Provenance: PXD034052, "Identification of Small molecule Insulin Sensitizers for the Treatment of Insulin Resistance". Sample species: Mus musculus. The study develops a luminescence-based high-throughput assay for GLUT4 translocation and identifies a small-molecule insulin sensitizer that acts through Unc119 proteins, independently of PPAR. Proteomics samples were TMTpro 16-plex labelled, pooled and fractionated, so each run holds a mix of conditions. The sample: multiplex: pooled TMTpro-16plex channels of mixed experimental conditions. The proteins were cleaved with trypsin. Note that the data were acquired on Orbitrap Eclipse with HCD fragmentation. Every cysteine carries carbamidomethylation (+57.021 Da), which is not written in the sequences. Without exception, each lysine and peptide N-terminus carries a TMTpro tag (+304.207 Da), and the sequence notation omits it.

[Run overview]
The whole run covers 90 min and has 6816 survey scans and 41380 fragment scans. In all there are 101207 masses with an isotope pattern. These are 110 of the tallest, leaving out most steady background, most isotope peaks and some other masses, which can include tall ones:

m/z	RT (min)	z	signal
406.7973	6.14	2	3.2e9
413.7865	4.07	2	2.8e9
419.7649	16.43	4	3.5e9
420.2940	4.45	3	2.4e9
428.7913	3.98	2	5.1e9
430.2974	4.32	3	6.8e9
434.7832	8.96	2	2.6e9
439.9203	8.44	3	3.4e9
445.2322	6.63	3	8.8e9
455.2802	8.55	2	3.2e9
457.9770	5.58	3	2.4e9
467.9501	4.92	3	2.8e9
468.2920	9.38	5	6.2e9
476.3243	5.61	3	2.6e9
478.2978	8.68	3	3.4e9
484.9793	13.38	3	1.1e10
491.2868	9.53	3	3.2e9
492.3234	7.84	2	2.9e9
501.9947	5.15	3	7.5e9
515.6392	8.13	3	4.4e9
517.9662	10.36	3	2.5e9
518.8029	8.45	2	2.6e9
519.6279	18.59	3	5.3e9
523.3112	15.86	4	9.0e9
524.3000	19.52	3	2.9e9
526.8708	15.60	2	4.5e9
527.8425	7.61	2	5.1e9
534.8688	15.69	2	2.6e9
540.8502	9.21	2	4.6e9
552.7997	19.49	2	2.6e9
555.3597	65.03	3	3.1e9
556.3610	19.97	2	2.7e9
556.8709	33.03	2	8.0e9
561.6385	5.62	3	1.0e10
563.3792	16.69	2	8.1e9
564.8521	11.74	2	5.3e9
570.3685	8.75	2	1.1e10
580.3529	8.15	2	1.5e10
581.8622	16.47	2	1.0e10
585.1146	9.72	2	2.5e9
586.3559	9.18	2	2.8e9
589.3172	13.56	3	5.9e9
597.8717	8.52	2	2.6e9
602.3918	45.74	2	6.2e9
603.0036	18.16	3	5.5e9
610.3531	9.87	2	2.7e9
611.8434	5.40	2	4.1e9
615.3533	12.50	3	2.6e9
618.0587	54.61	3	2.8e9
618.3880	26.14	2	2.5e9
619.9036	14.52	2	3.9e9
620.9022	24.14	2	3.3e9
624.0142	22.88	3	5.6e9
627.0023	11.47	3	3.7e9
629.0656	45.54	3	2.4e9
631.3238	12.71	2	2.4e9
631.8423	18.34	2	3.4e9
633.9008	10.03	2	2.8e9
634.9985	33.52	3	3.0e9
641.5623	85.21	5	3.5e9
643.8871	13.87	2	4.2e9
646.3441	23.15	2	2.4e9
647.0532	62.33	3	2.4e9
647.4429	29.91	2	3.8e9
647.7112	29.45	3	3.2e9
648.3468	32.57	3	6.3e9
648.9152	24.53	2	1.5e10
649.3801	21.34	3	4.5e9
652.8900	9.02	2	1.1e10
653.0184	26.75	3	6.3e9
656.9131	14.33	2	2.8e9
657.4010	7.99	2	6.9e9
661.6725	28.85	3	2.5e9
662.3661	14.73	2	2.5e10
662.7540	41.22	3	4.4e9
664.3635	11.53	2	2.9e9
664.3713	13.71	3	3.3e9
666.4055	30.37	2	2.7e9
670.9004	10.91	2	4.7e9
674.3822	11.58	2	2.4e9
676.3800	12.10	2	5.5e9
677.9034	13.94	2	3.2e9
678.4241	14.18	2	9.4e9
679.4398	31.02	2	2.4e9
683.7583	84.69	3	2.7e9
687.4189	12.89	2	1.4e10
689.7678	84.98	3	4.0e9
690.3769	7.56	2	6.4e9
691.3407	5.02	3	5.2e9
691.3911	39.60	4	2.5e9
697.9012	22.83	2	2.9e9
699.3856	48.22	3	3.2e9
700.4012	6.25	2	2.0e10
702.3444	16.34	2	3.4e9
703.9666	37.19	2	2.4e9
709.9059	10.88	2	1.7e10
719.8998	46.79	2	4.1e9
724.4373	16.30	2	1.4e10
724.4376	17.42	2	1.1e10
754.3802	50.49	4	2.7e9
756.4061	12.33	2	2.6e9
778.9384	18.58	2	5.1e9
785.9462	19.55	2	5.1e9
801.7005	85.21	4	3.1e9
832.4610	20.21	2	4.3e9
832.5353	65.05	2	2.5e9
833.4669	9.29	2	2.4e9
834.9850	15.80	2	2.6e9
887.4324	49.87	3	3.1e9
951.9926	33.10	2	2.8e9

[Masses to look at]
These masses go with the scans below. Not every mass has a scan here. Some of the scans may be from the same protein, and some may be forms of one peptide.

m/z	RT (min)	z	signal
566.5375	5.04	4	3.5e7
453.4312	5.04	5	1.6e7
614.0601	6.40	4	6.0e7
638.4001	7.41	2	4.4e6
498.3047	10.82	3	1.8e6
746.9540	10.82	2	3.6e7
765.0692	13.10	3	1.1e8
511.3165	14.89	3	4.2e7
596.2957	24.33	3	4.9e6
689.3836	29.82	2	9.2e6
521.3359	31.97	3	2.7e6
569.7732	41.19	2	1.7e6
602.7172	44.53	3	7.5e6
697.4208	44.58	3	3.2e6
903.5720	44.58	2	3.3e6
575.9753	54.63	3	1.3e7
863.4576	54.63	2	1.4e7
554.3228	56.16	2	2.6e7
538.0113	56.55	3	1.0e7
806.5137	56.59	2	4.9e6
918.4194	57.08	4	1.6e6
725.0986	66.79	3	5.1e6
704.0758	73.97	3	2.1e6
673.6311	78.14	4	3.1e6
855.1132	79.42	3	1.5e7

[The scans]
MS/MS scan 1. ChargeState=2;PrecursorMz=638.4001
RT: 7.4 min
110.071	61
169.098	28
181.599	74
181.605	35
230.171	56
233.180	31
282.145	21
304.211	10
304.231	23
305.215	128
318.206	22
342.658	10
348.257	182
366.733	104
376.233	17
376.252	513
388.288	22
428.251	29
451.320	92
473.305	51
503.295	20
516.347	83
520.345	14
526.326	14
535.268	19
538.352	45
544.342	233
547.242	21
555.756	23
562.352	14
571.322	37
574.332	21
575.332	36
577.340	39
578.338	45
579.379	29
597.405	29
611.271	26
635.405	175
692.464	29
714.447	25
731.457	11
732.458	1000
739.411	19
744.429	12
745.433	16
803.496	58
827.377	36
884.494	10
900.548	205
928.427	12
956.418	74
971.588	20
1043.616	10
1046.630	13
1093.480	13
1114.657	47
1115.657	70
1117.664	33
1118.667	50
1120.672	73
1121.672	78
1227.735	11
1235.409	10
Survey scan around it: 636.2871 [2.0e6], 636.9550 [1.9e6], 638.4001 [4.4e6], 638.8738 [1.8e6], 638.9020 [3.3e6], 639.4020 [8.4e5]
Best candidate: APAPPSK
Match confidence: 0.98
Assigned peaks: [(169.10, "int. PA"), (282.15, "int. PPS"), (305.22, "intact tag"), (348.26, "a1"), (366.73, "y4²⁺"), (376.25, "b1"), (451.32, "y1"), (473.31, "b2"), (516.35, "a3"), (520.35, "y2-H2O"), (526.33, "b3-H2O"), (538.35, "y2"), (544.34, "b3"), (635.41, "y3"), (714.45, "y4-H2O"), (732.46, "y4"), (803.50, "y5"), (900.55, "y6")]

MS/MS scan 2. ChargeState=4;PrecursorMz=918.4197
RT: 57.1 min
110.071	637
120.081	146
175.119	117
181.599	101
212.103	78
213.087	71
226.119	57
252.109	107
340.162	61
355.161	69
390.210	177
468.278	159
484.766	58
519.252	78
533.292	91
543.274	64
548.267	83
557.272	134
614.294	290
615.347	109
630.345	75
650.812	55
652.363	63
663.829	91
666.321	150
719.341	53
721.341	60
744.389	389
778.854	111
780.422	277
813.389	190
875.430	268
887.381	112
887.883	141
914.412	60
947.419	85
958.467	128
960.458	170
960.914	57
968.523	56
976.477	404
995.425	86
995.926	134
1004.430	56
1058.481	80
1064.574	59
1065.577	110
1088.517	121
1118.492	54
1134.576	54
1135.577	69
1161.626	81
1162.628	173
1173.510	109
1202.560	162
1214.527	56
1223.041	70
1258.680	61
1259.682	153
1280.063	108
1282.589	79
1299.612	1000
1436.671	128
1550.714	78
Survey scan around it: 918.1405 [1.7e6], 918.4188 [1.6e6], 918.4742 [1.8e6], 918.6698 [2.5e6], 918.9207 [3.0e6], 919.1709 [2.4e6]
Best candidate: YFEMTHNVDDCGFSLNHPNQFFFESQR
Match confidence: 0.99
Assigned peaks: [(110.07, "imm. H"), (120.08, "imm. F"), (175.12, "y1"), (212.10, "int. PN"), (252.11, "int. HN"), (340.16, "int. PNQ"), (390.21, "y3"), (468.28, "b1"), (519.25, "y4"), (548.27, "b6-H2O²⁺"), (557.27, "b6²⁺"), (614.29, "b7²⁺"), (615.35, "b2"), (663.83, "b8²⁺"), (666.32, "y5"), (721.34, "b9²⁺"), (744.39, "b3"), (778.85, "b10²⁺"), (813.39, "y6"), (875.43, "b4"), (887.38, "b12²⁺"), (887.88, "b12²⁺ isotope"), (958.47, "b5-H2O"), (960.46, "y7"), (960.91, "b13²⁺"), (976.48, "b5"), (995.43, "b14-H2O²⁺"), (995.93, "b14-NH3²⁺"), (1004.43, "b14²⁺"), (1088.52, "y8"), (1202.56, "y9"), (1282.59, "y10-NH3"), (1299.61, "y10"), (1436.67, "y11"), (1550.71, "y12")]
Likely also present: EAFQPQEPDFPPPPPDLEQLR (3+, m/z 917.80): b3 652.36, b4 780.42, y9 1064.57, b7 1134.58, y10 1161.63, y11 1258.68

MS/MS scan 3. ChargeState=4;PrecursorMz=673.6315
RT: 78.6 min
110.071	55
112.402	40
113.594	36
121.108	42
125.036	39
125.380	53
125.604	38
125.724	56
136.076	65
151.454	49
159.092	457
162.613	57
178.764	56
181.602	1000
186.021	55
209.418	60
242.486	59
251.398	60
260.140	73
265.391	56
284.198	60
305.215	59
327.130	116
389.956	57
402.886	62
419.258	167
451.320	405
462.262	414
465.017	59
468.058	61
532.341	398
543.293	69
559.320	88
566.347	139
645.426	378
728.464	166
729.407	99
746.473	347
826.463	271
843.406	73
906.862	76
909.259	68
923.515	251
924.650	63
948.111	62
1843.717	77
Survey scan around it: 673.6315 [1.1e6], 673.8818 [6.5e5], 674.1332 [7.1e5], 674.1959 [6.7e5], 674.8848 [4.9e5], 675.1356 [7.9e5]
Best candidate: NLLTWQGLIVPDNPPYDK
Match confidence: 0.99
Assigned peaks: [(136.08, "imm. Y"), (159.09, "imm. W"), (284.20, "int. GLI"), (305.22, "intact tag"), (327.13, "int. PDN"), (419.26, "b1"), (451.32, "y1"), (462.26, "y5²⁺"), (532.34, "b2"), (566.35, "y2"), (645.43, "b3"), (728.46, "b4-H2O"), (729.41, "y3"), (746.47, "b4"), (826.46, "y4"), (923.52, "y5")]

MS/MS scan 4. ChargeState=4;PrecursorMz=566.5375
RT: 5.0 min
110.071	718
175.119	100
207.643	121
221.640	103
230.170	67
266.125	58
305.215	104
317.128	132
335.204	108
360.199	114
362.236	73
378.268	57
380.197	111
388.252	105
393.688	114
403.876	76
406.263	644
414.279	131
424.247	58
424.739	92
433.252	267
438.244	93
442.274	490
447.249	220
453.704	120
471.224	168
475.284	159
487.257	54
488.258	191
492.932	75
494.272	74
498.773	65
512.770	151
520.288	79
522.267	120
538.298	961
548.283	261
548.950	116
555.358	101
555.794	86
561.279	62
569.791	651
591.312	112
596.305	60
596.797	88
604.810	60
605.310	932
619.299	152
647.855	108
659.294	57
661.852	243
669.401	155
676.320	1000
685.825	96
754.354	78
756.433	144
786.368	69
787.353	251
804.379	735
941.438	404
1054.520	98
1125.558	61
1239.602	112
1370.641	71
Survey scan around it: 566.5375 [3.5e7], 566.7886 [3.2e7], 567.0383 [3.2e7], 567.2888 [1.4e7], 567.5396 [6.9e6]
Best candidate: HLNSHMNALHQGMQANR
Match confidence: 0.99
Assigned peaks: [(110.07, "imm. H"), (175.12, "y1"), (221.64, "b1²⁺"), (266.13, "int. HQ"), (305.22, "intact tag"), (317.13, "int. MNA"), (335.20, "b3²⁺"), (360.20, "y3"), (380.20, "b7³⁺"), (403.88, "b8³⁺"), (414.28, "a1"), (438.24, "b5-H2O²⁺"), (442.27, "b1"), (447.25, "b5²⁺"), (471.22, "y8²⁺"), (487.26, "b10³⁺"), (488.26, "y4"), (512.77, "b6²⁺"), (548.95, "b12³⁺"), (555.36, "b2"), (561.28, "b7-NH3²⁺"), (569.79, "b7²⁺"), (596.31, "b8-H2O²⁺"), (596.80, "b8-NH3²⁺"), (605.31, "b8²⁺"), (619.30, "y5"), (659.29, "y6-NH3"), (661.85, "b9²⁺"), (669.40, "b3"), (676.32, "y6"), (685.83, "y12²⁺"), (754.35, "y13²⁺"), (756.43, "b4"), (787.35, "y7-NH3"), (804.38, "y7"), (941.44, "y8"), (1054.52, "y9"), (1125.56, "y10"), (1239.60, "y11"), (1370.64, "y12")]

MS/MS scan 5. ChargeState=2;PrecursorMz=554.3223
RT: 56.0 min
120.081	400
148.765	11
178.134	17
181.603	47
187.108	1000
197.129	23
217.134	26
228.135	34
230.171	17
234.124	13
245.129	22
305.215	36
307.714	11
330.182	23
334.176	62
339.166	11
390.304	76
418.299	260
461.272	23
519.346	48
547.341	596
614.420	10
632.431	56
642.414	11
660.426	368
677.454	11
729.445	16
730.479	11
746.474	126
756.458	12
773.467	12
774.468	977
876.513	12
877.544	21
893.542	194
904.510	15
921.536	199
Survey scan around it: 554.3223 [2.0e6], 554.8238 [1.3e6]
Best candidate: IEINFPA
Match confidence: 0.95
Assigned peaks: [(120.08, "imm. F"), (187.11, "y2"), (217.13, "int. FP-CO"), (228.14, "int. IN"), (245.13, "int. FP"), (305.22, "intact tag"), (334.18, "y3"), (390.30, "a1"), (418.30, "b1"), (519.35, "a2"), (547.34, "b2"), (632.43, "a3"), (642.41, "b3-H2O"), (660.43, "b3"), (746.47, "a4"), (756.46, "b4-H2O"), (774.47, "b4"), (893.54, "a5"), (904.51, "b5-NH3"), (921.54, "b5")]

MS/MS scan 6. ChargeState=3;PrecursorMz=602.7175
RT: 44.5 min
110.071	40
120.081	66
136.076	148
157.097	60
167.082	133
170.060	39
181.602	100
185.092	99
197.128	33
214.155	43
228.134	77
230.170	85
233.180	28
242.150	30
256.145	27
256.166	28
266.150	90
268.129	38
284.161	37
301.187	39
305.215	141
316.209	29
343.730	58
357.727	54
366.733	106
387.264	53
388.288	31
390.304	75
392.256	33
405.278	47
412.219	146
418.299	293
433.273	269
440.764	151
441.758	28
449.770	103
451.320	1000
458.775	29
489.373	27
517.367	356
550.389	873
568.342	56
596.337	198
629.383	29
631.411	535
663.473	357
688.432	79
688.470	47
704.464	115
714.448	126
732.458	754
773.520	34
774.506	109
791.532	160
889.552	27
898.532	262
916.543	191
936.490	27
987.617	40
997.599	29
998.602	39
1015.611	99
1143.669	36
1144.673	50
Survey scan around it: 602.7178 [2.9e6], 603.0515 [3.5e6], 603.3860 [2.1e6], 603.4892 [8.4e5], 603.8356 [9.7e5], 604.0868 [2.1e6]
Best candidate: LVNTPSVQLVK
Match confidence: 0.99
Assigned peaks: [(157.10, "int. PS-CO"), (167.08, "int. PS-H2O"), (185.09, "int. PS"), (214.16, "int. QL-CO"), (228.13, "int. VQ"), (242.15, "int. QL"), (266.15, "int. PSV-H2O"), (284.16, "int. PSV"), (305.22, "intact tag"), (390.30, "a1"), (412.22, "int. VNTP"), (418.30, "b1"), (451.32, "y1"), (489.37, "a2"), (517.37, "b2"), (550.39, "y2"), (631.41, "b3"), (663.47, "y3"), (704.46, "a4"), (714.45, "b4-H2O"), (732.46, "b4"), (773.52, "y4-H2O"), (774.51, "y4-NH3"), (791.53, "y4"), (898.53, "b6-H2O"), (916.54, "b6"), (987.62, "a7"), (997.60, "b7-H2O"), (1015.61, "b7"), (1143.67, "b8"), (1144.67, "b8 isotope")]

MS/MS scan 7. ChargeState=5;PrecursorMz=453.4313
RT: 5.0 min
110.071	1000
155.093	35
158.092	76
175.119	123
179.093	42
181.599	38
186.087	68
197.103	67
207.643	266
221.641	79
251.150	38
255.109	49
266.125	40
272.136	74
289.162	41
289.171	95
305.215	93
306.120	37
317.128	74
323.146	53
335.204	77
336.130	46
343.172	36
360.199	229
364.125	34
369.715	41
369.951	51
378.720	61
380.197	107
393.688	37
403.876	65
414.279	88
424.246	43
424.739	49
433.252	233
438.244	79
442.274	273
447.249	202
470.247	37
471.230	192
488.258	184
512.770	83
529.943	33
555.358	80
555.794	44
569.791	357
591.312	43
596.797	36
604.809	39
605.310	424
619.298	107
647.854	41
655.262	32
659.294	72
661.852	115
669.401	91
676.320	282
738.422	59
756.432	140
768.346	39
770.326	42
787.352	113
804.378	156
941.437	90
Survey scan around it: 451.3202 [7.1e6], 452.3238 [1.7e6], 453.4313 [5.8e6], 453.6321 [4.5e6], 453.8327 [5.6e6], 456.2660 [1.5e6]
The same neutral mass as scan 4, at another charge and at about the same time. Shared peaks include scan 4's b9²⁺, y1, y3, y4, y5, y6, y7 and y8.
Best candidate: HLNSHMNALHQGMQANR
Match confidence: 0.99
Assigned peaks: [(110.07, "imm. H"), (158.09, "y1-NH3"), (175.12, "y1"), (186.09, "int. NA"), (221.64, "b1²⁺"), (251.15, "int. LH"), (266.13, "int. HQ"), (272.14, "y2-NH3"), (289.16, "y2"), (305.22, "intact tag"), (317.13, "int. MNA"), (323.15, "int. HQG"), (335.20, "b3²⁺"), (343.17, "y3-NH3"), (360.20, "y3"), (369.72, "b4-H2O²⁺"), (378.72, "b4²⁺"), (380.20, "b7³⁺"), (403.88, "b8³⁺"), (414.28, "a1"), (438.24, "b5-H2O²⁺"), (442.27, "b1"), (447.25, "b5²⁺"), (470.25, "y4-H2O"), (488.26, "y4"), (512.77, "b6²⁺"), (529.94, "b11³⁺"), (555.36, "b2"), (569.79, "b7²⁺"), (596.80, "b8-NH3²⁺"), (605.31, "b8²⁺"), (619.30, "y5"), (659.29, "y6-NH3"), (661.85, "b9²⁺"), (669.40, "b3"), (676.32, "y6"), (738.42, "b4-H2O"), (756.43, "b4"), (787.35, "y7-NH3"), (804.38, "y7"), (941.44, "y8")]

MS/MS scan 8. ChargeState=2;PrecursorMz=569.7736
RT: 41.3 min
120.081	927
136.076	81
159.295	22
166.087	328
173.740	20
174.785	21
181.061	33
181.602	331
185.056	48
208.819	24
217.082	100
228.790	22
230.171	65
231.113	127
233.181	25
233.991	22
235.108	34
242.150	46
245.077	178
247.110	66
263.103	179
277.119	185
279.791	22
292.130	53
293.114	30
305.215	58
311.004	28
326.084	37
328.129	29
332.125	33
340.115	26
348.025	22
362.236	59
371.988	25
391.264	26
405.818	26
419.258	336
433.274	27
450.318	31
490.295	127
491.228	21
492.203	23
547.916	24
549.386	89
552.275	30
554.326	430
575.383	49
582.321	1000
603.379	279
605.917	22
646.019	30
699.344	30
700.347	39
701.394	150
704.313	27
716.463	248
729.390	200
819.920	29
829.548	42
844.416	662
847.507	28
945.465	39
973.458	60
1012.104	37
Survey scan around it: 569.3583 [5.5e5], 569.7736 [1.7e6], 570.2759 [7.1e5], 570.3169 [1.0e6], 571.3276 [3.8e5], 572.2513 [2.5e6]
Best candidate: GGYFDEF
Match confidence: 0.95
Assigned peaks: [(120.08, "imm. F"), (136.08, "imm. Y"), (166.09, "y1"), (217.08, "int. DE-CO"), (235.11, "int. FD-CO"), (245.08, "int. DE"), (263.10, "int. FD"), (277.12, "y2-H2O"), (305.22, "intact tag"), (362.24, "b1"), (391.26, "a2"), (419.26, "b2"), (554.33, "a3"), (582.32, "b3"), (701.39, "a4"), (729.39, "b4"), (844.42, "b5"), (945.47, "a6"), (973.46, "b6")]

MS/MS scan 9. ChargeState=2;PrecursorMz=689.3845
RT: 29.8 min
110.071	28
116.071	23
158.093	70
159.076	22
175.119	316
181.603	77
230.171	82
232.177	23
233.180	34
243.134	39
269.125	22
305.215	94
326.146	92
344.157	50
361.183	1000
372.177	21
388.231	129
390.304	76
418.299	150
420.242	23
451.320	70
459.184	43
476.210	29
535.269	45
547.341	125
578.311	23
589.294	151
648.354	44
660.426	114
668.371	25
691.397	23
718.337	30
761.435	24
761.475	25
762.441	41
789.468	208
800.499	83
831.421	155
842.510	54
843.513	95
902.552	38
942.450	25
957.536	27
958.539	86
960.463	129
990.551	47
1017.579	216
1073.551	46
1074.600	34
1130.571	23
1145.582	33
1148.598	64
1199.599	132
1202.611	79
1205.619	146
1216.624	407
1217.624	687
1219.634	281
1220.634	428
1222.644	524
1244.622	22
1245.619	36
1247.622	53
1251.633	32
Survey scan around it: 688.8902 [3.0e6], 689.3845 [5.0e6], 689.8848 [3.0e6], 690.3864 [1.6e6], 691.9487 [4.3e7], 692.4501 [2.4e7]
Best candidate: IELELDGER
Match confidence: 0.99
Assigned peaks: [(158.09, "y1-NH3"), (175.12, "y1"), (243.13, "int. EL"), (305.22, "intact tag"), (344.16, "y3-NH3"), (361.18, "y3"), (372.18, "int. ELE"), (390.30, "a1"), (418.30, "b1"), (459.18, "y4-NH3"), (476.21, "y4"), (547.34, "b2"), (589.29, "y5"), (660.43, "b3"), (718.34, "y6"), (761.48, "a4"), (789.47, "b4"), (831.42, "y7"), (902.55, "b5"), (942.45, "y8-H2O"), (960.46, "y8"), (1017.58, "b6"), (1074.60, "b7")]

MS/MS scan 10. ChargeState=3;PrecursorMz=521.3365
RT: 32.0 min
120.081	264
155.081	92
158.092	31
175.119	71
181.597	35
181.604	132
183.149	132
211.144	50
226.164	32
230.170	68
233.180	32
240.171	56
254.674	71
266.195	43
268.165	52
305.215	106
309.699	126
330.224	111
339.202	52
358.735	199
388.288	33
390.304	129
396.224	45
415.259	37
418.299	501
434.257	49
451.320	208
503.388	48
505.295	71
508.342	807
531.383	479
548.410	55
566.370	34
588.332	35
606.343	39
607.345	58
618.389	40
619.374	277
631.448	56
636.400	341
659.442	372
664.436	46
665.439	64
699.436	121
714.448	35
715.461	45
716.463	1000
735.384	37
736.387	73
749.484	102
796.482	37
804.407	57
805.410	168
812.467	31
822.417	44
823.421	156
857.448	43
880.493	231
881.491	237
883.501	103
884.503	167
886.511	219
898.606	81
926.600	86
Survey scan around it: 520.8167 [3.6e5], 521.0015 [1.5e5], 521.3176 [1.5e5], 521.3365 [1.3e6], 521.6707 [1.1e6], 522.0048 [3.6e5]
Best candidate: LIQGPLQGK
Match confidence: 0.99
Assigned peaks: [(155.08, "int. GP"), (183.15, "int. PL-CO"), (211.14, "int. PL"), (226.16, "y1²⁺"), (254.67, "y2²⁺"), (268.17, "int. GPL"), (305.22, "intact tag"), (339.20, "int. PLQ"), (390.30, "a1"), (396.22, "int. IQGP"), (415.26, "y5-NH3²⁺"), (418.30, "b1"), (451.32, "y1"), (503.39, "a2"), (508.34, "y2"), (531.38, "b2"), (618.39, "y3-H2O"), (619.37, "y3-NH3"), (631.45, "a3"), (636.40, "y3"), (659.44, "b3"), (699.44, "b4-NH3"), (716.46, "b4"), (749.48, "y4"), (796.48, "b5-NH3"), (898.61, "a6"), (926.60, "b6")]

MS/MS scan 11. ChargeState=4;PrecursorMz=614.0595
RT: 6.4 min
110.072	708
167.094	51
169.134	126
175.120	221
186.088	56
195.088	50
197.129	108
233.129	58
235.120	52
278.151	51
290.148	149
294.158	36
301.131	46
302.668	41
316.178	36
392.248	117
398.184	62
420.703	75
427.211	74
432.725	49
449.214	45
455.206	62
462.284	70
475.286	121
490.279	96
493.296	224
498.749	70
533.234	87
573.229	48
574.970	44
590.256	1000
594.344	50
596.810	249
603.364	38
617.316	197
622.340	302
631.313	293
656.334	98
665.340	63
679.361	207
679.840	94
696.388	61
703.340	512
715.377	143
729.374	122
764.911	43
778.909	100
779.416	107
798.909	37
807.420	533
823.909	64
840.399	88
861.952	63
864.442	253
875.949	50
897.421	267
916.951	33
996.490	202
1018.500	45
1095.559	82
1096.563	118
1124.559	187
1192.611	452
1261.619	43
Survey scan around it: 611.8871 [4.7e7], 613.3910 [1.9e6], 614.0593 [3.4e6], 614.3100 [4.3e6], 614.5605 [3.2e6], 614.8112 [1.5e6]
Best candidate: STEGQGPYHPVVGHIGNEDR
Match confidence: 0.99
Assigned peaks: [(110.07, "imm. H"), (167.09, "int. GH-CO"), (169.13, "int. PV-CO"), (175.12, "y1"), (186.09, "int. GQ"), (195.09, "int. GH"), (197.13, "int. PV"), (235.12, "int. HP"), (290.15, "y2"), (294.16, "int. VGH"), (301.13, "int. YH"), (392.25, "b1"), (398.18, "int. PYH"), (420.70, "y7²⁺"), (449.21, "y8²⁺"), (455.21, "int. GPYH"), (475.29, "b2-H2O"), (490.28, "int. PVVGH"), (493.30, "b2"), (498.75, "y9²⁺"), (533.23, "y4"), (573.23, "y5-NH3"), (590.26, "y5"), (594.34, "a3"), (596.81, "y11²⁺"), (603.36, "int. PVVGHI"), (622.34, "b3"), (631.31, "b9²⁺"), (656.33, "y12-H2O²⁺"), (665.34, "y12²⁺"), (679.36, "b4"), (679.84, "b10²⁺"), (703.34, "y6"), (729.37, "b11²⁺"), (778.91, "b12²⁺"), (779.42, "b12²⁺ isotope"), (798.91, "b13-NH3²⁺"), (807.42, "b5"), (823.91, "y15²⁺"), (840.40, "y7"), (864.44, "b6"), (875.95, "b14²⁺"), (897.42, "y8"), (996.49, "y9"), (1095.56, "y10"), (1096.56, "a8"), (1124.56, "b8"), (1192.61, "y11"), (1261.62, "b9")]

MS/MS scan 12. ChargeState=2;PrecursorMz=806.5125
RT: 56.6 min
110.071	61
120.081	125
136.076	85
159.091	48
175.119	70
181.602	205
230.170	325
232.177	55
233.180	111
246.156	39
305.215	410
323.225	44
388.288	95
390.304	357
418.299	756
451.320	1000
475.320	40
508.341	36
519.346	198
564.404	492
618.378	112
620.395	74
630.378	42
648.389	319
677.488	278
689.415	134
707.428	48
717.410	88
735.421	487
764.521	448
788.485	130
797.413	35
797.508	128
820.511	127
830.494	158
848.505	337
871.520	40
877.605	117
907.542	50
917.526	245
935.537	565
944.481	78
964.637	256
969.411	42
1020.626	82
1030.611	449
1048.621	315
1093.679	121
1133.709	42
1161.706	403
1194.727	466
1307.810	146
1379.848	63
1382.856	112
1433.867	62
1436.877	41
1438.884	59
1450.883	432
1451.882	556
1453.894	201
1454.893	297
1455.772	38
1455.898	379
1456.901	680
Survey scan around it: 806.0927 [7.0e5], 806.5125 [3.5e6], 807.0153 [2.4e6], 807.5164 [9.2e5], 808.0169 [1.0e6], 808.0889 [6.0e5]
Best candidate: ITESLSLLK
Match confidence: 0.85
Next best: ITESLSILK - 0.15
Mass alone cannot separate the I and L versions.
Assigned peaks (top candidate): [(305.22, "intact tag"), (390.30, "a1"), (418.30, "b1"), (451.32, "y1"), (519.35, "b2"), (564.40, "y2"), (620.40, "a3"), (630.38, "b3-H2O"), (648.39, "b3"), (677.49, "y3"), (707.43, "a4"), (717.41, "b4-H2O"), (735.42, "b4"), (764.52, "y4"), (797.51, "precursor-H2O²⁺"), (820.51, "a5"), (830.49, "b5-H2O"), (848.51, "b5"), (877.61, "y5"), (907.54, "a6"), (917.53, "b6-H2O"), (935.54, "b6"), (964.64, "y6"), (1020.63, "a7"), (1030.61, "b7-H2O"), (1048.62, "b7"), (1093.68, "y7"), (1133.71, "a8"), (1161.71, "b8"), (1194.73, "y8")]

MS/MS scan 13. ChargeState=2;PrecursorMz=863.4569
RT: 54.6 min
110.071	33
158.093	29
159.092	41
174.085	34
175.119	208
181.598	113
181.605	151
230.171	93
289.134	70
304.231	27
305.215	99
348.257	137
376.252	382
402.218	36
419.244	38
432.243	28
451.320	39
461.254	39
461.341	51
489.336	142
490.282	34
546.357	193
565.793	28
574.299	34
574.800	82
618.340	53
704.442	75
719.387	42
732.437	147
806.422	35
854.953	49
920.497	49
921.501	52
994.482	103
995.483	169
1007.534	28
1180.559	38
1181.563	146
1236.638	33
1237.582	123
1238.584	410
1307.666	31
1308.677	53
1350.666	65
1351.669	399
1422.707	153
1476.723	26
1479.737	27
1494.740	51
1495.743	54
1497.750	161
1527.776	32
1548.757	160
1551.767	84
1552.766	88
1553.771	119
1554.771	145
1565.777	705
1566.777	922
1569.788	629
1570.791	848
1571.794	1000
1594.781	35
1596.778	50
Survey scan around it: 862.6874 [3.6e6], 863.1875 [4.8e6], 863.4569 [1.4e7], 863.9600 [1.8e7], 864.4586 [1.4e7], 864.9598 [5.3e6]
Best candidate: ALGWMGSTGAALMR
Match confidence: 0.99
Assigned peaks: [(158.09, "y1-NH3"), (159.09, "imm. W"), (175.12, "y1"), (289.13, "y2-NH3"), (305.22, "intact tag"), (348.26, "a1"), (376.25, "b1"), (402.22, "y3-NH3"), (419.24, "y3"), (461.34, "a2"), (489.34, "b2"), (490.28, "y4"), (546.36, "b3"), (618.34, "y6"), (704.44, "a4"), (719.39, "y7"), (732.44, "b4"), (806.42, "y8"), (854.95, "precursor-NH3²⁺"), (920.50, "b6"), (921.50, "b6 isotope"), (994.48, "y10"), (1007.53, "b7"), (1180.56, "y11"), (1236.64, "b10"), (1237.58, "y12"), (1307.67, "b11"), (1350.67, "y13")]

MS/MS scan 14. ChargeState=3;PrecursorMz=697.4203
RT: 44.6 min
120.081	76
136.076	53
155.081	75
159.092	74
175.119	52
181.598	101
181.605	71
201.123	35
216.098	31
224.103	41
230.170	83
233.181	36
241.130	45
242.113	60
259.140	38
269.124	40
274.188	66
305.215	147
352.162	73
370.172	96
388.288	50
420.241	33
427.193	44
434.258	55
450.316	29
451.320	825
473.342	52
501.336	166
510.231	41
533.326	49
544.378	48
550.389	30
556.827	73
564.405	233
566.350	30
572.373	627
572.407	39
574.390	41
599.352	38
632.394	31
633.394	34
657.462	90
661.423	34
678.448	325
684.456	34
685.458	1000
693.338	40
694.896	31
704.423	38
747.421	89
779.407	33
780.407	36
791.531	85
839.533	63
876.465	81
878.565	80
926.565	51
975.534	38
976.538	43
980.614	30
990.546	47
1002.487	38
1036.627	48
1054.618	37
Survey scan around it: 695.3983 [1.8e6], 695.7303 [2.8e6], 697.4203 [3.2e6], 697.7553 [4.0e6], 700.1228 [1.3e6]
Best candidate: PVALPGSQGTSLNLK
Match confidence: 0.99
Assigned peaks: [(155.08, "int. PG"), (201.12, "int. SL"), (216.10, "int. SQ"), (224.10, "int. PGS-H2O"), (242.11, "int. PGS"), (305.22, "intact tag"), (370.17, "int. PGSQ"), (427.19, "int. PGSQG"), (451.32, "y1"), (473.34, "a2"), (501.34, "b2"), (544.38, "a3"), (564.41, "y2"), (572.37, "b3"), (657.46, "a4"), (661.42, "y3-NH3"), (678.45, "y3"), (685.46, "b4"), (694.90, "y11-NH3²⁺"), (791.53, "y4"), (839.53, "b6"), (878.57, "y5"), (926.57, "b7"), (1036.63, "y7"), (1054.62, "b8")]

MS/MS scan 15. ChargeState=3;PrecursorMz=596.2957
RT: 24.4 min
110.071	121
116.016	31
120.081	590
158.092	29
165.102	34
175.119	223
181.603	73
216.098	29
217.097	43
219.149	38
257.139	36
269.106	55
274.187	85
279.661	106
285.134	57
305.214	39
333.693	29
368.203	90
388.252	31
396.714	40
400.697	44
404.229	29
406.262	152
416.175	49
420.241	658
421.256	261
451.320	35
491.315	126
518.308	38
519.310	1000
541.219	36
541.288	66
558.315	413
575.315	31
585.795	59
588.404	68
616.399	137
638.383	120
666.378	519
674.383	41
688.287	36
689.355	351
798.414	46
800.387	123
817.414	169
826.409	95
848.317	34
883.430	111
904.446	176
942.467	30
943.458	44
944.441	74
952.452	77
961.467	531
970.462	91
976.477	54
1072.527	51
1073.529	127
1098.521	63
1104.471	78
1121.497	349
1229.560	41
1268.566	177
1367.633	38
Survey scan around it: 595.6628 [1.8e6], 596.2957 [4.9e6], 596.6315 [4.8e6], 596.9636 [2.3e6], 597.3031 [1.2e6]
Best candidate: DVFCGSQMHFVR
Match confidence: 0.99
Assigned peaks: [(110.07, "imm. H"), (120.08, "imm. F"), (158.09, "y1-NH3"), (175.12, "y1"), (216.10, "int. SQ"), (257.14, "int. HF-CO"), (269.11, "int. MH"), (274.19, "y2"), (279.66, "y4²⁺"), (285.13, "int. HF"), (305.21, "intact tag"), (400.70, "y6-NH3²⁺"), (404.23, "y3-NH3"), (416.18, "int. MHF"), (420.24, "b1"), (421.26, "y3"), (491.32, "a2"), (519.31, "b2"), (541.29, "y4-NH3"), (558.32, "y4"), (638.38, "a3"), (666.38, "b3"), (689.36, "y5"), (798.41, "a4"), (800.39, "y6-NH3"), (817.41, "y6"), (826.41, "b4"), (883.43, "b5"), (904.45, "y7"), (942.47, "a6"), (943.46, "y8-H2O"), (944.44, "y8-NH3"), (952.45, "b6-H2O"), (961.47, "y8"), (970.46, "b6"), (1098.52, "b7"), (1104.47, "y9-NH3"), (1121.50, "y9"), (1229.56, "b8"), (1268.57, "y10"), (1367.63, "y11")]

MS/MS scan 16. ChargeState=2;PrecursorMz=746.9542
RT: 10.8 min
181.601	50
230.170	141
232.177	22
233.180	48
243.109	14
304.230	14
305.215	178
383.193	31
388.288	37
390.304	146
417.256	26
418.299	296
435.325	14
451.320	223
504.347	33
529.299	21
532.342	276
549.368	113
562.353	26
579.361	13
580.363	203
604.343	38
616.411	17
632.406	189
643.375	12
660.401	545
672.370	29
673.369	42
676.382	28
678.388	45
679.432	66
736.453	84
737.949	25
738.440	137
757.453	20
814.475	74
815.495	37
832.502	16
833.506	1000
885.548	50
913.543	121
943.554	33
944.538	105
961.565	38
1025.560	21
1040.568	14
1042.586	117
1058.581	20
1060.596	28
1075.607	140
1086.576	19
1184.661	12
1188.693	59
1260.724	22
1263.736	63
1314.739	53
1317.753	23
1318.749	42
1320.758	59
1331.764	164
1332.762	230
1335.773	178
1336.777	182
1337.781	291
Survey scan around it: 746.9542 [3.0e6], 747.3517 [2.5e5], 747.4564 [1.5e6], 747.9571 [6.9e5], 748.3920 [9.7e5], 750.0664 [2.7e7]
Best candidate: LNQPGVEK
Match confidence: 0.99
Assigned peaks: [(243.11, "int. NQ"), (305.22, "intact tag"), (383.19, "int. PGVE"), (390.30, "a1"), (417.26, "y5²⁺"), (418.30, "b1"), (451.32, "y1"), (504.35, "a2"), (529.30, "y7-H2O²⁺"), (532.34, "b2"), (562.35, "y2-H2O"), (580.36, "y2"), (632.41, "a3"), (643.38, "b3-NH3"), (660.40, "b3"), (679.43, "y3"), (736.45, "y4"), (737.95, "precursor-H2O²⁺"), (738.44, "precursor-NH3²⁺"), (757.45, "b4"), (814.48, "b5"), (815.50, "y5-H2O"), (833.51, "y5"), (885.55, "a6"), (913.54, "b6"), (943.55, "y6-H2O"), (944.54, "y6-NH3"), (961.57, "y6"), (1025.56, "b7-NH3"), (1042.59, "b7"), (1058.58, "y7-NH3"), (1075.61, "y7")]

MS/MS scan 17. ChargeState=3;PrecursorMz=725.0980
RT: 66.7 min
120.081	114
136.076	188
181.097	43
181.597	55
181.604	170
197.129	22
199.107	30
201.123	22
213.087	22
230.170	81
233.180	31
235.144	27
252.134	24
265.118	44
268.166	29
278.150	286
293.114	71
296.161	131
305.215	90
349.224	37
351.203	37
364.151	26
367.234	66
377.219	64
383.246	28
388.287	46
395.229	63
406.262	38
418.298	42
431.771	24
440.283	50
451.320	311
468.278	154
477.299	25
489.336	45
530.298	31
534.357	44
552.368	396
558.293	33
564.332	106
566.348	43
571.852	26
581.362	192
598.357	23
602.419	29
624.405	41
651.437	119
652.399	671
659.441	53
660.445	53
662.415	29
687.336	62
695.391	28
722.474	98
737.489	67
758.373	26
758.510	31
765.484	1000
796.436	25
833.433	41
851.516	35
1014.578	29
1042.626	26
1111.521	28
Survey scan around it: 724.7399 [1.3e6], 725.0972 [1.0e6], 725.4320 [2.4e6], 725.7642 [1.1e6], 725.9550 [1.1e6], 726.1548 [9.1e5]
Best candidate: YLALPPTVYEAVTK
Match confidence: 0.99
Assigned peaks: [(136.08, "imm. Y"), (181.10, "int. PT-H2O"), (199.11, "int. PT"), (201.12, "int. TV"), (265.12, "int. YE-CO"), (278.15, "int. PPT-H2O"), (293.11, "int. YE"), (296.16, "int. PPT"), (305.22, "intact tag"), (364.15, "int. YEA"), (395.23, "int. PPTV"), (440.28, "a1"), (451.32, "y1"), (468.28, "b1"), (534.36, "y2-H2O"), (552.37, "y2"), (558.29, "int. PPTVY"), (581.36, "b2"), (624.41, "a3"), (651.44, "y3"), (652.40, "b3"), (687.34, "int. PPTVYE"), (722.47, "y4"), (737.49, "a4"), (765.48, "b4"), (851.52, "y5"), (1014.58, "y6"), (1042.63, "b7-H2O")]

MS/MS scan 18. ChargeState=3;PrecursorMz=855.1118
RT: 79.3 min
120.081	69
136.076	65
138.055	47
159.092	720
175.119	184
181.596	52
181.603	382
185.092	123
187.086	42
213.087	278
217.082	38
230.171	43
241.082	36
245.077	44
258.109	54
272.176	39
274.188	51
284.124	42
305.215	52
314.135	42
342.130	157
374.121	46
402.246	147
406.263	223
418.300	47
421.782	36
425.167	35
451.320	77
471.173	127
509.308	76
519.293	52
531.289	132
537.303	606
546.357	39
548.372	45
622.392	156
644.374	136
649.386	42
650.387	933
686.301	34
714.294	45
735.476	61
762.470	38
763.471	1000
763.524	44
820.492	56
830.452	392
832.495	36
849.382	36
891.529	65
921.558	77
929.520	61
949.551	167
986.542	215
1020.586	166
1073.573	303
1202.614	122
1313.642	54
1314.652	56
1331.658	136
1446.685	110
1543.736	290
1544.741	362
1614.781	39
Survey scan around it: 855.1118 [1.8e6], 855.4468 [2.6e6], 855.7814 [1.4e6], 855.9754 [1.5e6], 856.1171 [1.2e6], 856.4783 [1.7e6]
Best candidate: TMILWAPDEESGVWLEQVR
Match confidence: 0.99
Assigned peaks: [(159.09, "imm. W"), (175.12, "y1"), (185.09, "int. PD-CO"), (213.09, "int. PD"), (217.08, "int. ES"), (245.08, "int. DE"), (258.11, "int. EQ"), (274.19, "y2"), (284.12, "int. APD"), (305.22, "intact tag"), (342.13, "int. PDE"), (374.12, "int. DEE"), (402.25, "y3"), (406.26, "b1"), (471.17, "int. PDEE"), (509.31, "a2"), (519.29, "b2-H2O"), (531.29, "y4"), (537.30, "b2"), (622.39, "a3"), (644.37, "y5"), (650.39, "b3"), (735.48, "a4"), (763.47, "b4"), (830.45, "y6"), (921.56, "a5"), (929.52, "y7"), (949.55, "b5"), (986.54, "y8"), (1020.59, "b6"), (1073.57, "y9"), (1202.61, "y10"), (1313.64, "y11-H2O"), (1314.65, "y11-H2O isotope"), (1331.66, "y11"), (1446.69, "y12"), (1543.74, "y13"), (1544.74, "y13 isotope"), (1614.78, "y14")]

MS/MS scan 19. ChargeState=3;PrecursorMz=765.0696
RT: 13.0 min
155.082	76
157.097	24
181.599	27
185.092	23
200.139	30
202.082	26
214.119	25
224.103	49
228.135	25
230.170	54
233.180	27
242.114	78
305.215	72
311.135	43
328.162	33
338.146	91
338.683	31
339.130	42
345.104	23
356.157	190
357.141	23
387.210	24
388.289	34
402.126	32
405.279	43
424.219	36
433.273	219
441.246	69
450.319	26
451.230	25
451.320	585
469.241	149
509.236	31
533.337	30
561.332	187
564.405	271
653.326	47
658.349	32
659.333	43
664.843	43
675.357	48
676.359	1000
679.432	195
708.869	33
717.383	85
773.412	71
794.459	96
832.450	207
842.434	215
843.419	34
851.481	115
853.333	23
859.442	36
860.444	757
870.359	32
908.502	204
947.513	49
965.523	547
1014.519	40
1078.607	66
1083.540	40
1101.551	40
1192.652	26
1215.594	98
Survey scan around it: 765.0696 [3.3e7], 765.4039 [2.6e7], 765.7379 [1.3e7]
Best candidate: QQDPSPGSNLGGGDDLK
Match confidence: 0.99
Assigned peaks: [(155.08, "int. PG"), (157.10, "int. PS-CO"), (185.09, "int. PS"), (200.14, "int. NL-CO"), (202.08, "int. SN"), (224.10, "int. SPG-H2O"), (228.14, "int. NL"), (242.11, "int. SPG"), (305.22, "intact tag"), (345.10, "int. GGDD"), (356.16, "int. PGSN"), (405.28, "a1"), (433.27, "b1"), (451.32, "y1"), (469.24, "int. PGSNL"), (533.34, "a2"), (561.33, "b2"), (564.41, "y2"), (658.35, "b3-H2O"), (659.33, "b3-NH3"), (676.36, "b3"), (679.43, "y3"), (708.87, "y12-NH3²⁺"), (717.38, "y12²⁺"), (773.41, "b4"), (794.46, "y4"), (832.45, "a5"), (842.43, "b5-H2O"), (843.42, "b5-NH3"), (851.48, "y5"), (860.44, "b5"), (908.50, "y6"), (947.51, "y7-H2O"), (965.52, "y7"), (1014.52, "b7"), (1078.61, "y8"), (1083.54, "b8-H2O"), (1101.55, "b8"), (1192.65, "y9"), (1215.59, "b9")]

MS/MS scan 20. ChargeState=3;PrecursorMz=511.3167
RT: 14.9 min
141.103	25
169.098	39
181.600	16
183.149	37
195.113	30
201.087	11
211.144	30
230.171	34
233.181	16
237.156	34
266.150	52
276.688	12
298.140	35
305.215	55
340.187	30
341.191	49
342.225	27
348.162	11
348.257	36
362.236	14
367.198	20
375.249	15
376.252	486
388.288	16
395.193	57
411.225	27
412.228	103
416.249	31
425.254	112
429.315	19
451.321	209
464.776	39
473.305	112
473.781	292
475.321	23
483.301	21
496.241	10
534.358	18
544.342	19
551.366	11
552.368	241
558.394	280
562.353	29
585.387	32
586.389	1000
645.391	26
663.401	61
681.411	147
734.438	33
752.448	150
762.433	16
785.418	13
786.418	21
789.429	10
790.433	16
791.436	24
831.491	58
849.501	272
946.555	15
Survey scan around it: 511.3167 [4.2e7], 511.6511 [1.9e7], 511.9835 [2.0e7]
Best candidate: APLPPAETK
Match confidence: 0.99
Assigned peaks: [(141.10, "int. PA-CO"), (169.10, "int. PA"), (183.15, "int. PL-CO"), (195.11, "int. PP"), (201.09, "int. AE"), (211.14, "int. PL"), (266.15, "int. PPA"), (276.69, "y2²⁺"), (298.14, "int. PAE"), (305.22, "intact tag"), (348.26, "a1"), (376.25, "b1"), (395.19, "int. PPAE"), (416.25, "y5-H2O²⁺"), (425.25, "y5²⁺"), (451.32, "y1"), (464.78, "y6-H2O²⁺"), (473.31, "b2"), (473.78, "y6²⁺"), (496.24, "int. PPAET"), (534.36, "y2-H2O"), (552.37, "y2"), (558.39, "a3"), (586.39, "b3"), (663.40, "y3-H2O"), (681.41, "y3"), (734.44, "y4-H2O"), (752.45, "y4"), (831.49, "y5-H2O"), (849.50, "y5"), (946.56, "y6")]

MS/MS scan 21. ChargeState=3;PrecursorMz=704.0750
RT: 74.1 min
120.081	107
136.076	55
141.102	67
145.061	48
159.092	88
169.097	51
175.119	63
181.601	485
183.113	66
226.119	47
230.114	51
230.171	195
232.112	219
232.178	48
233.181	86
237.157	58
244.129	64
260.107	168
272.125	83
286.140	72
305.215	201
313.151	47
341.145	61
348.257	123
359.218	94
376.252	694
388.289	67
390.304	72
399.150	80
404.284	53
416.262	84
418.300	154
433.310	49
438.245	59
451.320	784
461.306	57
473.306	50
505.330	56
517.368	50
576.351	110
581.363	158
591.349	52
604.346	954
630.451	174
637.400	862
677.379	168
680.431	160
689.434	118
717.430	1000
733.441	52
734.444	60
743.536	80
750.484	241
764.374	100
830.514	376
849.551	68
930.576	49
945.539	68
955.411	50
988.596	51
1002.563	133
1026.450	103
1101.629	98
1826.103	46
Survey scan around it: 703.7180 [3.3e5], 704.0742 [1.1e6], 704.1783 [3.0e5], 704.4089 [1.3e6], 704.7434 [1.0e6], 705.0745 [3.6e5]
Best candidate: APMILN[Deamidated]GVCVIWK
Match confidence: 0.99
Assigned peaks: [(159.09, "imm. W"), (232.11, "int. VC-CO"), (260.11, "int. VC"), (272.13, "int. N[Deamidated]GV"), (286.14, "int. LN[Deamidated]G"), (305.22, "intact tag"), (348.26, "a1"), (376.25, "b1"), (433.31, "y1-H2O"), (451.32, "y1"), (473.31, "b2"), (576.35, "a3"), (604.35, "b3"), (637.40, "y2"), (689.43, "a4"), (717.43, "b4"), (750.48, "y3"), (830.51, "b5"), (849.55, "y4"), (945.54, "b6"), (1002.56, "b7"), (1101.63, "b8")]

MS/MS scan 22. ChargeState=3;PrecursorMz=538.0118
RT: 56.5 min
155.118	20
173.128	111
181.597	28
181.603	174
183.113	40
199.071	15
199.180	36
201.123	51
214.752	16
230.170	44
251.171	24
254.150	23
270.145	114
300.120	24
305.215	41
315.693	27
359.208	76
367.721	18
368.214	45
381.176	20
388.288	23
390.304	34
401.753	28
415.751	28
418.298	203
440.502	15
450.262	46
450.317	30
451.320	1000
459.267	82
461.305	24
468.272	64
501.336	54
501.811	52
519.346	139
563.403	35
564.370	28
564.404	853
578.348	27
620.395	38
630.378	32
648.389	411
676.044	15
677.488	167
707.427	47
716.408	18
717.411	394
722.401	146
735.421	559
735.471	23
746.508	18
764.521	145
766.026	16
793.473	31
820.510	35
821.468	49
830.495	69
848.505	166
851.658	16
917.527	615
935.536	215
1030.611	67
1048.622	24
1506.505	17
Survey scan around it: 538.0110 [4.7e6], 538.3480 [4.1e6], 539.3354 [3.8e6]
Same neutral mass as scan 12, in a different charge state and at about the same time. Recurring here: that scan's b4, b5, b6, b7, y1, y2, y3 and y4.
Best candidate: ITESLSLLK
Match confidence: 0.85
Next best: ITESLSILK - 0.15
Mass alone cannot separate the I and L versions.
Assigned peaks (top candidate): [(173.13, "int. SL-CO"), (183.11, "int. SL-H2O"), (201.12, "int. SL"), (305.22, "intact tag"), (390.30, "a1"), (418.30, "b1"), (451.32, "y1"), (501.34, "b2-H2O"), (519.35, "b2"), (564.40, "y2"), (620.40, "a3"), (630.38, "b3-H2O"), (648.39, "b3"), (677.49, "y3"), (707.43, "a4"), (717.41, "b4-H2O"), (735.42, "b4"), (746.51, "y4-H2O"), (764.52, "y4"), (820.51, "a5"), (830.50, "b5-H2O"), (848.51, "b5"), (917.53, "b6-H2O"), (935.54, "b6"), (1030.61, "b7-H2O"), (1048.62, "b7")]

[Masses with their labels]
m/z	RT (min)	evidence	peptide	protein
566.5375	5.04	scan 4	HLNSHMNALHQGMQANR	G6pdx
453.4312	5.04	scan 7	HLNSHMNALHQGMQANR	G6pdx
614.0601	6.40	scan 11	STEGQGPYHPVVGHIGNEDR	Cobll1
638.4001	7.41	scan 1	APAPPSK	Cobll1 (or a close relative)
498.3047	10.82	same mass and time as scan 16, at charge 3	LNQPGVEK	Cobll1
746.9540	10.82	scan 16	LNQPGVEK	Cobll1
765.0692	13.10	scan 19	QQDPSPGSNLGGGDDLK	Cbfb
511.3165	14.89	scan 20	APLPPAETK	Cobll1
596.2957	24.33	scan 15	DVFCGSQMHFVR	G6pdx
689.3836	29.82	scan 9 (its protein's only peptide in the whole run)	IELELDGER	Dgke (rests on one peptide)
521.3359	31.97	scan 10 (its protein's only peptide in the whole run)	LIQGPLQGK	Herc1 (rests on one peptide)
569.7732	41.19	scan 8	GGYFDEF	G6pdx (or a close relative)
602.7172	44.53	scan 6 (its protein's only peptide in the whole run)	LVNTPSVQLVK	Pdk4 (rests on one peptide)
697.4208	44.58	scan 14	PVALPGSQGTSLNLK	Cobll1
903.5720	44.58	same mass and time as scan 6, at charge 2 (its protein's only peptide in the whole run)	LVNTPSVQLVK	Pdk4 (rests on one peptide)
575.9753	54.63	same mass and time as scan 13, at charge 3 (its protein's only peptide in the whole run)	ALGWMGSTGAALMR	Znf622 (rests on one peptide)
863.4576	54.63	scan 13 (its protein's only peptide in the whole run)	ALGWMGSTGAALMR	Znf622 (rests on one peptide)
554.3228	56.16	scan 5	IEINFPA	Ube2l3
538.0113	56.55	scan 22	ITESLSLLK	Opa1 (or a close relative)
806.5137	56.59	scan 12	ITESLSLLK	Opa1 (or a close relative)
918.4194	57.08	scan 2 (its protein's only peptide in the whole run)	YFEMTHNVDDCGFSLNHPNQFFFESQR	Prim2 (rests on one peptide)
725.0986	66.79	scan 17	YLALPPTVYEAVTK	G6pdx (or a close relative)
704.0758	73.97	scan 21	APMILN[Deamidated]GVCVIWK	Cbfb
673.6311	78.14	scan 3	NLLTWQGLIVPDNPPYDK	Ube2l3
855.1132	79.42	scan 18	TMILWAPDEESGVWLEQVR	Elp2

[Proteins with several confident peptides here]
- Scans 1, 11, 14, 16 and 20: 5 peptides of Cordon-bleu protein-like 1 (Cobll1, Q3UMF0). These scans cover residues 65-73, 404-410, 563-582, 673-680 and 1100-1114 of its 1273 residues. 1 of the peptides could also come from a close relative.
- Scans 3 and 5: 2 peptides of Ubiquitin-conjugating enzyme E2 L3 (Ube2l3, P68037). These scans cover residues 31-48 and 53-59 of its 154 residues.
- Scans 4, 7, 8, 15 and 17: 4 peptides of Glucose-6-phosphate 1-dehydrogenase X (G6pdx, Q00612). These scans cover residues 120-136, 139-152, 247-253 and 443-454 of its 515 residues. 2 of the peptides could also come from a close relative.
- Scans 19 and 21: 2 peptides of Core-binding factor subunit beta (Cbfb, Q08024). These scans cover residues 99-111 and 169-185 of its 187 residues.